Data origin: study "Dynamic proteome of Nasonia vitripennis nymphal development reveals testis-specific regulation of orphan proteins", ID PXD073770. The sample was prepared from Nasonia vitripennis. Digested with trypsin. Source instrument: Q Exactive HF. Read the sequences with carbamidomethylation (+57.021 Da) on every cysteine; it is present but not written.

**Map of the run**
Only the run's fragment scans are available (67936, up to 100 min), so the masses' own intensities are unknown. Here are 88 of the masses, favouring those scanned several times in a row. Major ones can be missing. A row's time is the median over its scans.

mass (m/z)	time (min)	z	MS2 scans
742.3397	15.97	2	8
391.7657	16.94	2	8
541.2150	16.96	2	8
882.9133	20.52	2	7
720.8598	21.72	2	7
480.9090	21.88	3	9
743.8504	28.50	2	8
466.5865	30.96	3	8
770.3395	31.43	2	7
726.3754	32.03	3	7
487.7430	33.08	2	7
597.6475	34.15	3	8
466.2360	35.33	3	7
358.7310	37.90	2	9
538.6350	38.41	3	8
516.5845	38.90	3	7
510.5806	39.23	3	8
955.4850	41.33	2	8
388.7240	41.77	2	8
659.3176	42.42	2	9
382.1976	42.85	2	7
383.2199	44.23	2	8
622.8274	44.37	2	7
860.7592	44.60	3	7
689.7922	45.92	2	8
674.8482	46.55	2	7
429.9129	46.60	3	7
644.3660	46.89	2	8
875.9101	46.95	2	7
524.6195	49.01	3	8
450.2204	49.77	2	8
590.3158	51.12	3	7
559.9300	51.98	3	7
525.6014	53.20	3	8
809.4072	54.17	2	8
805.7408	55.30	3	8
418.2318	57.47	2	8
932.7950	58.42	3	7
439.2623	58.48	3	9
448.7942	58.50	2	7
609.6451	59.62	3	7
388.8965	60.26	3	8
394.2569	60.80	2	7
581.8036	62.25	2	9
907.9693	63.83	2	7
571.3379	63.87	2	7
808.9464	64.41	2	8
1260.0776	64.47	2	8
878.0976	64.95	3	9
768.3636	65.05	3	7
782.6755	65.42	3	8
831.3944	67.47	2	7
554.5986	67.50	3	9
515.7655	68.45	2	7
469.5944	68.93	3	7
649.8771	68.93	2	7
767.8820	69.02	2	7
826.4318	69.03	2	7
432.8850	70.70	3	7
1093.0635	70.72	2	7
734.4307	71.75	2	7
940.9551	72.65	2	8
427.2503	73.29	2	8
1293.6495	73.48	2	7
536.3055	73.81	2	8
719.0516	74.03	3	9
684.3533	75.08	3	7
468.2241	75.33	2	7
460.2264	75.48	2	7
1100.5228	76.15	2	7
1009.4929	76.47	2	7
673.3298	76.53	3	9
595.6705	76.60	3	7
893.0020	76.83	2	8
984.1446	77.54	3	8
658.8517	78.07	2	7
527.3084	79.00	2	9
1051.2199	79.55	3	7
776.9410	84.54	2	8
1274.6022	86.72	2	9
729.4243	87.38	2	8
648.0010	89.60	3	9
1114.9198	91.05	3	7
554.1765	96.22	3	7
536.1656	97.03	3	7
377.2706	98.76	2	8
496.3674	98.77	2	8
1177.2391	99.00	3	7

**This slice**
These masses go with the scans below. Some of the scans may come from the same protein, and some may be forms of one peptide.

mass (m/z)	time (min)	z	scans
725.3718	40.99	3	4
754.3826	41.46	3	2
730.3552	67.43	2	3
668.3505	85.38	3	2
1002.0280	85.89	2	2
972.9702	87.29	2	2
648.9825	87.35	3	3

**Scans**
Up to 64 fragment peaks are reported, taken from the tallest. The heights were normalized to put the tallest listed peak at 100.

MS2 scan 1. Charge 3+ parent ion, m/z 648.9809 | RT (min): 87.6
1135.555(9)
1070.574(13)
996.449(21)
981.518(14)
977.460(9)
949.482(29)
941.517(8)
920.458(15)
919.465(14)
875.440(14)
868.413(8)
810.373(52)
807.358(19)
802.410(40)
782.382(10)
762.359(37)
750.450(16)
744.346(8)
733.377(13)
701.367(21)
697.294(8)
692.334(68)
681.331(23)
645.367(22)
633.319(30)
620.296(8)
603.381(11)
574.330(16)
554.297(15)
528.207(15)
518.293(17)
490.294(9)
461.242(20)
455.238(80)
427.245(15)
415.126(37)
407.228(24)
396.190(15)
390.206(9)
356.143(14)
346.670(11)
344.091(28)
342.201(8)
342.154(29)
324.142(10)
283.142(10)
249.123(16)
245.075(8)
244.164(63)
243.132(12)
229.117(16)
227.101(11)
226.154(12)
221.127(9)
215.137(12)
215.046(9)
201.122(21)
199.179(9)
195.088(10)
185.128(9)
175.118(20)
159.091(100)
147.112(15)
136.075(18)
Possible peptides:
1. HGFIPEEWFTFFYPK (99%)
Ion assignments: imm. Y 136.075 | y1+ 147.112 | imm. W 159.091 | b2+ 195.088 | internal FT-CO 221.127 | y2-H2O+ 226.154 | internal PE 227.101 | y2+ 244.164 | internal FT 249.123 | b3-H2O+ 324.142 | b3+ 342.154 | internal PEE 356.143 | y3-NH3+ 390.206 | internal FTF 396.190 | y3+ 407.228 | a4+ 427.245 | b4+ 455.238 | y4+ 554.297 | b6+ 681.331 | y5+ 701.367 | a7+ 782.382 | y6+ 802.410 | b7+ 810.373 | y7+ 949.482 | b8+ 996.449 | y8+ 1135.555

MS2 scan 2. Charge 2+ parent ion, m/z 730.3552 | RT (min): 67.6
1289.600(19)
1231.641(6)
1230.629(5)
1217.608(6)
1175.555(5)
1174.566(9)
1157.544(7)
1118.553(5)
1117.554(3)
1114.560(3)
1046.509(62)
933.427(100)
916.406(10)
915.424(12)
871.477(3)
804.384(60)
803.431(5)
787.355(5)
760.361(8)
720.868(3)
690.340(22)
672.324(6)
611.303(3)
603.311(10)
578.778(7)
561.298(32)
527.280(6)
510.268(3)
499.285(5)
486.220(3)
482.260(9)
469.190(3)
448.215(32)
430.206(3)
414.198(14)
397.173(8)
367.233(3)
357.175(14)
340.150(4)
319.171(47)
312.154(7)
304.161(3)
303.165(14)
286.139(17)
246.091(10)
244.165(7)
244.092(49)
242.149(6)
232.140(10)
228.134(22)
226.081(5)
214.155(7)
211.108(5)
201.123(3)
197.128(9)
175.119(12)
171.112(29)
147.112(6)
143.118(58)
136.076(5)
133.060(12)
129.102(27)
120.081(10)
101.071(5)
Possible peptides:
1. GIDQLENELESGR (99%)
Ion assignments: imm. Q 101.071 | a2+ 143.118 | b2+ 171.112 | y1+ 175.119 | internal QL-CO 214.155 | y2+ 232.140 | internal QL 242.149 | internal DQ 244.092 | b3+ 286.139 | y3+ 319.171 | internal IDQ 357.175 | b4-NH3+ 397.173 | b4+ 414.198 | y4-H2O+ 430.206 | y4+ 448.215 | internal DQLE 486.220 | a5+ 499.285 | b5+ 527.280 | y5+ 561.298 | y10-H2O++ 578.778 | y6-H2O+ 672.324 | y6+ 690.340 | y7-NH3+ 787.355 | y7+ 804.384 | y8-H2O+ 915.424 | y8-NH3+ 916.406 | y8+ 933.427 | y9+ 1046.509 | y10-NH3+ 1157.544 | y10+ 1174.566 | y11+ 1289.600

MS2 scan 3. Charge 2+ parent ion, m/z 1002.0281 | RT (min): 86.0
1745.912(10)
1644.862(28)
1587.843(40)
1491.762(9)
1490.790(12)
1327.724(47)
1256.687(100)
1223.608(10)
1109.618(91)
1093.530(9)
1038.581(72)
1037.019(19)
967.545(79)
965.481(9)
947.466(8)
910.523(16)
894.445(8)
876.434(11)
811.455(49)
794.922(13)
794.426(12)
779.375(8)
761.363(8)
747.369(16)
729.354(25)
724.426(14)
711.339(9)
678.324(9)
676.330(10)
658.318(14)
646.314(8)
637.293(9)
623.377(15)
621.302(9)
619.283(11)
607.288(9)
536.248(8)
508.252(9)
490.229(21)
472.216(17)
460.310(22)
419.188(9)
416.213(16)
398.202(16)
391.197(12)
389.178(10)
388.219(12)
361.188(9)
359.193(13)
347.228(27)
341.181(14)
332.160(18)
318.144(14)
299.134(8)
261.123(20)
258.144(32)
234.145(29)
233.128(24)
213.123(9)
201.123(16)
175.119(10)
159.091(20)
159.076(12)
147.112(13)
Possible peptides:
1. TGVTGPYAFAAGVSTYLLSK (99%)
Ion assignments: y1+ 147.112 | b2+ 159.076 | internal VT 201.123 | internal PY-CO 233.128 | y2+ 234.145 | b3+ 258.144 | internal PY 261.123 | internal GPY 318.144 | internal PYA 332.160 | b4-H2O+ 341.181 | y3+ 347.228 | b4+ 359.193 | internal AFAA 361.188 | a5+ 388.219 | b5-H2O+ 398.202 | b5+ 416.213 | y4+ 460.310 | internal PYAFAA 621.302 | y5+ 623.377 | b7-H2O+ 658.318 | b7+ 676.330 | y6+ 724.426 | b8-H2O+ 729.354 | b8+ 747.369 | y15++ 794.426 | y15++ iso1 794.922 | y7+ 811.455 | b9-H2O+ 876.434 | y8+ 910.523 | b10-H2O+ 947.466 | b10+ 965.481 | y9+ 967.545 | y10+ 1038.581 | b12+ 1093.530 | y11+ 1109.618 | y12+ 1256.687 | y13+ 1327.724 | y14+ 1490.790 | y15+ 1587.843 | y16+ 1644.862 | y17+ 1745.912

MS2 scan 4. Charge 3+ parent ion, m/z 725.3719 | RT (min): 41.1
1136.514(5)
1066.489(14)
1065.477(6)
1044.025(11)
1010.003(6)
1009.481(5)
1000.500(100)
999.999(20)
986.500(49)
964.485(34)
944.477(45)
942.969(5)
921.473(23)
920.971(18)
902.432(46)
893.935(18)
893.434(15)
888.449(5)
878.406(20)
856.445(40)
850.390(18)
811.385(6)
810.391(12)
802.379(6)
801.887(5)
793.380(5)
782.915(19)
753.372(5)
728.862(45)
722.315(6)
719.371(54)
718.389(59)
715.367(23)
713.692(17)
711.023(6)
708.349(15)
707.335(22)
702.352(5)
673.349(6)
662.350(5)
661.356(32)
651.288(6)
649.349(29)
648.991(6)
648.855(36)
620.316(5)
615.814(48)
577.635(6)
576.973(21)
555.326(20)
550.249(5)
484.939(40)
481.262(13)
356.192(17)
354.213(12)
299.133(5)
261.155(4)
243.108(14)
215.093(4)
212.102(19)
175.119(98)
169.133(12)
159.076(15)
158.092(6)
Possible peptides:
1. ASASEFERPVRPEYPSPVR (90%)
Ion assignments: y1-NH3+ 158.092 | b2+ 159.076 | y1+ 175.119 | b3-H2O+ 212.102 | b4-H2O+ 299.133 | y3-NH3+ 354.213 | y5+ 555.326 | b11++ 615.814 | y11++ 648.855 | y6+ 718.389 | precursor-H2O+++ 719.371 | b13++ 728.862 | y13-NH3++ 782.915 | b14-NH3++ 801.887 | b14++ 810.391 | y14-NH3++ 856.445 | b8+ 878.406 | b16-H2O++ 893.434 | b16-H2O++ iso1 893.935 | b16++ 902.432 | y15-NH3++ 920.971 | y15-NH3++ iso1 921.473 | y8+ 944.477 | y16-NH3++ 964.485 | y17-NH3++ 999.999 | b18++ 1000.500

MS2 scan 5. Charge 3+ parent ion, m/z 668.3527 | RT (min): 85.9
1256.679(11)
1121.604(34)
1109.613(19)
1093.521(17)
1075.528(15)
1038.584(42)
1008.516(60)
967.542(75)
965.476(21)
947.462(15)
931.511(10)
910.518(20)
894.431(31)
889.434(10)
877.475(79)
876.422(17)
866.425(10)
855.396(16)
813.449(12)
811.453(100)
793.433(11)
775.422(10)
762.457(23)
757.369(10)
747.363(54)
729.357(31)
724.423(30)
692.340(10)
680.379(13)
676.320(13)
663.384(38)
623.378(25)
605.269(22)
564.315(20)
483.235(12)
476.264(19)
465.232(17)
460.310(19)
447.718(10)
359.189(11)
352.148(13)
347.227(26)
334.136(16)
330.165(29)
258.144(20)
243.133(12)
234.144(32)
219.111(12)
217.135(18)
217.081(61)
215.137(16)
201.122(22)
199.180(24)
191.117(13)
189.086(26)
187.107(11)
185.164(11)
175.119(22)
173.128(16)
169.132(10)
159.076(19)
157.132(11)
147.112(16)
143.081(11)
Same neutral mass as scan 3, in a different charge state and at about the same time. The peaks in common include scan 3's y5+, y6+, y7+, y8+, y9+, y10+, y11+ and y12+.
Possible peptides:
1. TGVTGPYAFAAGVSTYLLSK (99%)
Ion assignments: internal AA 143.081 | y1+ 147.112 | b2+ 159.076 | internal VT-CO 173.128 | internal VS 187.107 | internal ST 189.086 | internal AF-CO 191.117 | internal VT 201.122 | internal AF 219.111 | y2+ 234.144 | b3+ 258.144 | internal STY-H2O 334.136 | y3+ 347.227 | internal STY 352.148 | b4+ 359.189 | y4+ 460.310 | internal STYL 465.232 | y5+ 623.378 | b7+ 676.320 | y6+ 724.423 | b8-H2O+ 729.357 | b8+ 747.363 | y7-H2O+ 793.433 | y7+ 811.453 | b9-H2O+ 876.422 | b9+ 894.431 | y8+ 910.518 | b10-H2O+ 947.462 | b10+ 965.476 | y9+ 967.542 | y10+ 1038.584 | b12-H2O+ 1075.528 | b12+ 1093.521 | y11+ 1109.613 | y12+ 1256.679

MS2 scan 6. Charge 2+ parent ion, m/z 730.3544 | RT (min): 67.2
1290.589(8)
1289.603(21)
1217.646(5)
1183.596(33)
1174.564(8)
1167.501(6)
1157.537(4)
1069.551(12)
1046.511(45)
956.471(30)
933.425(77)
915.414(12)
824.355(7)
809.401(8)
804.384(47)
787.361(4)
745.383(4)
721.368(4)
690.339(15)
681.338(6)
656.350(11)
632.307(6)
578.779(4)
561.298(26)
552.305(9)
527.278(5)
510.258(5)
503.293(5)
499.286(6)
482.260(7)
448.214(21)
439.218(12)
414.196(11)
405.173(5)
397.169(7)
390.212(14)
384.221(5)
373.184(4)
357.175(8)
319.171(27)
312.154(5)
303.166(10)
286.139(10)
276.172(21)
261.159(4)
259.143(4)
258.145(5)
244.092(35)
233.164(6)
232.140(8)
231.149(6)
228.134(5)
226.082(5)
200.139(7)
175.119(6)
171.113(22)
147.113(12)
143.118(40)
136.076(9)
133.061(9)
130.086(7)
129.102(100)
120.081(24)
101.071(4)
The same precursor as scan 2 and at about the same time. Recurring here: that scan's y4+, y5+, y6+, y7+, y8+, y9+, y10+ and y11+.
Possible peptides:
1. GIDQLENELESGR (99%)
Ion assignments: imm. Q 101.071 | a2+ 143.118 | b2+ 171.113 | y1+ 175.119 | y2+ 232.140 | internal DQ 244.092 | a3+ 258.145 | b3+ 286.139 | y3+ 319.171 | internal IDQ 357.175 | b4-NH3+ 397.169 | b4+ 414.196 | y4+ 448.214 | a5+ 499.286 | b5-NH3+ 510.258 | b5+ 527.278 | y5+ 561.298 | y10-H2O++ 578.779 | y6+ 690.339 | y7-NH3+ 787.361 | y7+ 804.384 | y8-H2O+ 915.414 | y8+ 933.425 | y9+ 1046.511 | y10-NH3+ 1157.537 | y10+ 1174.564 | y11+ 1289.603
Apparently also in the isolation window: FKNIFQEIYEK/2 at m/z 729.88, with y1+ 147.113 | b2+ 276.172 | b3+ 390.212 | y3+ 439.218 | b4+ 503.293 | y4+ 552.305 | y6+ 809.401 | y7+ 956.471 | y8+ 1069.551 | y9+ 1183.596

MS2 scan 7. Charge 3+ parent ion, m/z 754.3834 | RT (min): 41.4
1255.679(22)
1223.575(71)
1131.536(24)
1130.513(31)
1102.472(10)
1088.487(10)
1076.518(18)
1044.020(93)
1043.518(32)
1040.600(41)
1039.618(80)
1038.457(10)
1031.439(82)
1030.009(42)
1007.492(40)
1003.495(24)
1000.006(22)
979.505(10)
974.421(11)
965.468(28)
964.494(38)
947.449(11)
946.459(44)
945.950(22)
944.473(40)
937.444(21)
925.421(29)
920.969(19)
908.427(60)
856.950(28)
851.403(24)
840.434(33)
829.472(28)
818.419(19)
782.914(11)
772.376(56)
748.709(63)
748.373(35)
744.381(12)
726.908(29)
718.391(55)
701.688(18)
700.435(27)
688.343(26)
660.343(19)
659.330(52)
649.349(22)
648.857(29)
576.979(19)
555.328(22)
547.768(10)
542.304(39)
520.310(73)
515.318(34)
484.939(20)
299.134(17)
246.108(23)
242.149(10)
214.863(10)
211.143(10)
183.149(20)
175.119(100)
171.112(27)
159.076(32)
Against scan 4, the neutral mass is about 87.03 Da heavier. Recurring here: scan 4's y1+, y5+, y6+, y8+ and y11++. Shifted by that mass, divided by the ion's charge: scan 4's b2+ to 246.108 (b3+ here), b11++ to 659.330 (b12++ here), b13++ to 772.376 (b14++ here), b16++ to 945.950 (b17++ here), b18++ to 1044.020 (b19++ here).
Possible peptides:
1. SASASEFERPVRPEYPSPVR (90%)
Ion assignments: b2+ 159.076 | y1+ 175.119 | b3+ 246.108 | b4-H2O+ 299.134 | y5+ 555.328 | y11++ 648.857 | b12++ 659.330 | y18+++ 701.688 | y6+ 718.391 | y12++ 726.908 | precursor-H2O+++ 748.373 | precursor-NH3+++ 748.709 | b14++ 772.376 | y13-NH3++ 782.914 | y15-NH3++ 920.969 | b17-NH3++ 937.444 | y8+ 944.473 | b17++ 945.950 | b17++ iso1 946.459 | y16-NH3++ 964.494 | y17-NH3++ 1000.006 | y18-NH3++ 1043.518 | b19++ 1044.020

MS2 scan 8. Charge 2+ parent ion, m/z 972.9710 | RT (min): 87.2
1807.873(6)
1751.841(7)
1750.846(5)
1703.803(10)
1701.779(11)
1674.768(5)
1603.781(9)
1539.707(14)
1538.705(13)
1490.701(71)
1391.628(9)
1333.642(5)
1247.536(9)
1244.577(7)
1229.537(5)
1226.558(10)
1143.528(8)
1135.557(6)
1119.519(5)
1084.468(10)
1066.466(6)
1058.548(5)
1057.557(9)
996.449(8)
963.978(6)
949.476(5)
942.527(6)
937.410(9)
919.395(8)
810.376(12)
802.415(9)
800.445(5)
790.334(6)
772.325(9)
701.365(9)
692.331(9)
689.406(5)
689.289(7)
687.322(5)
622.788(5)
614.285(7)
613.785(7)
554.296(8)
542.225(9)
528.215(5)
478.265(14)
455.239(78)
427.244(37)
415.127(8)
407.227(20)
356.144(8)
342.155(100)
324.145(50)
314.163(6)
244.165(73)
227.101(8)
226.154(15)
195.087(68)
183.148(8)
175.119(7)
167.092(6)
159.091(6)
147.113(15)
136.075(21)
Same neutral mass as scan 1, in a different charge state and at about the same time. The peaks in common include that scan's y1+, y2+, y3+, y4+, y5+, y6+, y7+ and y8+.
Possible peptides:
1. HGFIPEEWFTFFYPK (99%)
Ion assignments: imm. Y 136.075 | y1+ 147.113 | imm. W 159.091 | a2+ 167.092 | b2+ 195.087 | y2-H2O+ 226.154 | internal PE 227.101 | y2+ 244.165 | a3+ 314.163 | b3-H2O+ 324.145 | b3+ 342.155 | internal PEE 356.144 | y3+ 407.227 | a4+ 427.244 | b4+ 455.239 | internal PEEW 542.225 | y4+ 554.296 | b10-H2O++ 613.785 | b10-H2O++ iso1 614.285 | b10++ 622.788 | b11-H2O++ 687.322 | internal PEEWF 689.289 | y5+ 701.365 | internal PEEWFT 790.334 | y6+ 802.415 | b7+ 810.376 | y7+ 949.476 | b8+ 996.449 | y8+ 1135.557 | b9+ 1143.528 | b10-H2O+ 1226.558 | b10+ 1244.577 | b11+ 1391.628 | y11+ 1490.701 | b12+ 1538.705 | b12+ iso1 1539.707 | y12+ 1603.781 | b13+ 1701.779 | y13+ 1750.846 | y13+ iso1 1751.841 | y14+ 1807.873

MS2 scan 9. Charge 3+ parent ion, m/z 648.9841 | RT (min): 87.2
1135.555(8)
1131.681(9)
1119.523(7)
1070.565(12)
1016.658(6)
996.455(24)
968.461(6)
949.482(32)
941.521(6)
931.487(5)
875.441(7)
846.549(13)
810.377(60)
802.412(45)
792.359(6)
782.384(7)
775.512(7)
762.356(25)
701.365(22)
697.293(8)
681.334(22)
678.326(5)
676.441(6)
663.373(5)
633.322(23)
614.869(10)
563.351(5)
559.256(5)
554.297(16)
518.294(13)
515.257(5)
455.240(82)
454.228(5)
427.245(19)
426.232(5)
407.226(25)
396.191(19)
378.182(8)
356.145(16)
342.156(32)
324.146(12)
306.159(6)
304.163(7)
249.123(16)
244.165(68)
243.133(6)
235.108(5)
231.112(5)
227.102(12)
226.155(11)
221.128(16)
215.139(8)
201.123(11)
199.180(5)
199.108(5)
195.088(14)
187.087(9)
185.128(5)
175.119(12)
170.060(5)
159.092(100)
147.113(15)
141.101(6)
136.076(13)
The same neutral mass as scan 8, at another charge and at about the same time. The peaks in common include scan 8's y1+, y2+, y3+, y4+, y5+, y6+, y7+ and y8+.
Possible peptides:
1. HGFIPEEWFTFFYPK (99%)
Ion assignments: imm. Y 136.076 | y1+ 147.113 | imm. W 159.092 | b2+ 195.088 | internal PE-CO 199.108 | internal FT-CO 221.128 | y2-H2O+ 226.155 | internal PE 227.102 | internal FT-H2O 231.112 | y2+ 244.165 | internal FT 249.123 | b3-H2O+ 324.146 | b3+ 342.156 | internal PEE 356.145 | internal FTF-H2O 378.182 | internal FTF 396.191 | y3+ 407.226 | a4+ 427.245 | b4+ 455.240 | y4+ 554.297 | internal TFFY 559.256 | b6+ 681.334 | y5+ 701.365 | a7+ 782.384 | b7-H2O+ 792.359 | y6+ 802.412 | b7+ 810.377 | y7+ 949.482 | a8+ 968.461 | b8+ 996.455 | y8+ 1135.555

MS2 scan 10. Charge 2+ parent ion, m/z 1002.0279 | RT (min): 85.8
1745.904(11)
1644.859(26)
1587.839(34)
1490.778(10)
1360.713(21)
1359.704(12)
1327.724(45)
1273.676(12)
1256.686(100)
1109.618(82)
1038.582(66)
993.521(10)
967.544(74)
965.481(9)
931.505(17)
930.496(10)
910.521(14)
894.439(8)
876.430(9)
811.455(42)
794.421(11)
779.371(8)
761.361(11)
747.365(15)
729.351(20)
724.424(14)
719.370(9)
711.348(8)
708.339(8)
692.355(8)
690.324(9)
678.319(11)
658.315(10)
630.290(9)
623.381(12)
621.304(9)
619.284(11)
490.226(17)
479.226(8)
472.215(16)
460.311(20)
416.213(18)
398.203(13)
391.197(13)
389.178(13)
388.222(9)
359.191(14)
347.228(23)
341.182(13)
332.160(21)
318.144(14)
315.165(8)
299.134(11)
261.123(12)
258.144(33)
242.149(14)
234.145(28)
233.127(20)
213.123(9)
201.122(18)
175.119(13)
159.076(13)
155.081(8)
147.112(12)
The same precursor as scan 3 and at about the same time. Shared peaks include that scan's y11+, y12+, y13+, y14+, y15+, y15++, y16+ and y17+.
Possible peptides:
1. TGVTGPYAFAAGVSTYLLSK (99%)
Ion assignments: y1+ 147.112 | internal GP 155.081 | b2+ 159.076 | internal VT 201.122 | internal PY-CO 233.127 | y2+ 234.145 | b3+ 258.144 | internal PY 261.123 | internal GVTG 315.165 | internal GPY 318.144 | internal PYA 332.160 | b4-H2O+ 341.182 | y3+ 347.228 | b4+ 359.191 | internal GPYA 389.178 | b5-H2O+ 398.203 | b5+ 416.213 | y4+ 460.311 | internal PYAF 479.226 | internal PYAFAA 621.304 | y5+ 623.381 | b7-H2O+ 658.315 | a8+ 719.370 | y6+ 724.424 | b8-H2O+ 729.351 | b8+ 747.365 | y15++ 794.421 | y7+ 811.455 | b9-H2O+ 876.430 | b9+ 894.439 | y8+ 910.521 | y9+ 967.544 | precursor-NH3++ 993.521 | y10+ 1038.582 | y11+ 1109.618 | y12+ 1256.686 | y13+ 1327.724 | y14+ 1490.778 | y15+ 1587.839 | y16+ 1644.859 | y17+ 1745.904

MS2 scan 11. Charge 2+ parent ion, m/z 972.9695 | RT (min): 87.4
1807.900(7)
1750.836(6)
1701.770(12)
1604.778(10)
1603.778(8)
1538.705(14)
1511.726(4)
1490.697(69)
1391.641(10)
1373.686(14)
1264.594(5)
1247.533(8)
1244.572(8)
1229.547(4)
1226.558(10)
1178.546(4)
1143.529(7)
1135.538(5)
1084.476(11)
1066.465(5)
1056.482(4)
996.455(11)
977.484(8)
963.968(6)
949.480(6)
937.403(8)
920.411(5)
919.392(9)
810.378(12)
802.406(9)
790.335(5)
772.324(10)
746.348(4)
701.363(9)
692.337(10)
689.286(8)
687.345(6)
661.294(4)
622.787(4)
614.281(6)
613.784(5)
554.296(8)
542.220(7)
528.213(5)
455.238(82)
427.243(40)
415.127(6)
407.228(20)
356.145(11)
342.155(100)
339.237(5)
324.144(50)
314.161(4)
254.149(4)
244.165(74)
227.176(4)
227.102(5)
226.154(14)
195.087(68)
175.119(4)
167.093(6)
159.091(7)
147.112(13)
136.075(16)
The same precursor as scan 8 and at about the same time. Recurring here: scan 8's y3+, y4+, y5+, y6+, y7+, y11+, y12+ and y13+.
Possible peptides:
1. HGFIPEEWFTFFYPK (99%)
Ion assignments: imm. Y 136.075 | y1+ 147.112 | imm. W 159.091 | a2+ 167.093 | b2+ 195.087 | y2-H2O+ 226.154 | internal PE 227.102 | y2+ 244.165 | a3+ 314.161 | b3-H2O+ 324.144 | b3+ 342.155 | internal PEE 356.145 | y3+ 407.228 | a4+ 427.243 | b4+ 455.238 | internal PEEW 542.220 | y4+ 554.296 | b10-H2O++ 613.784 | b10-H2O++ iso1 614.281 | b10++ 622.787 | internal PEEWF 689.286 | y5+ 701.363 | internal PEEWFT 790.335 | y6+ 802.406 | b7+ 810.378 | y7+ 949.480 | precursor-H2O++ 963.968 | b8+ 996.455 | b9+ 1143.529 | b10-H2O+ 1226.558 | b10+ 1244.572 | y9+ 1264.594 | b11+ 1391.641 | y11+ 1490.697 | b12+ 1538.705 | y12+ 1603.778 | y12+ iso1 1604.778 | b13+ 1701.770 | y13+ 1750.836

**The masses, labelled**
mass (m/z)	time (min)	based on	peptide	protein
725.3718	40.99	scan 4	ASASEFERPVRPEYPSPVR	ATP synthase subunit b (A0A7M6UW33)
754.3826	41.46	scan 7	SASASEFERPVRPEYPSPVR	ATP synthase subunit b (A0A7M6UW33)
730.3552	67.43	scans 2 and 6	GIDQLENELESGR	ATP synthase subunit b (A0A7M6UW33)
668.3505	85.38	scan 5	TGVTGPYAFAAGVSTYLLSK	ATP synthase subunit b (A0A7M6UW33)
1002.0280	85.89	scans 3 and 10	TGVTGPYAFAAGVSTYLLSK	ATP synthase subunit b (A0A7M6UW33)
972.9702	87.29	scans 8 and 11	HGFIPEEWFTFFYPK	ATP synthase subunit b (A0A7M6UW33)
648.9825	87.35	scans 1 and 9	HGFIPEEWFTFFYPK	ATP synthase subunit b (A0A7M6UW33)

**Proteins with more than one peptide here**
- Scans 1, 2, 3, 4, 5, 6, 7, 8, 9, 10 and 11: 5 peptides of ATP synthase subunit b (100124008, A0A7M6UW33). These scans cover residues 25-79 and 116-128 of its 238 residues.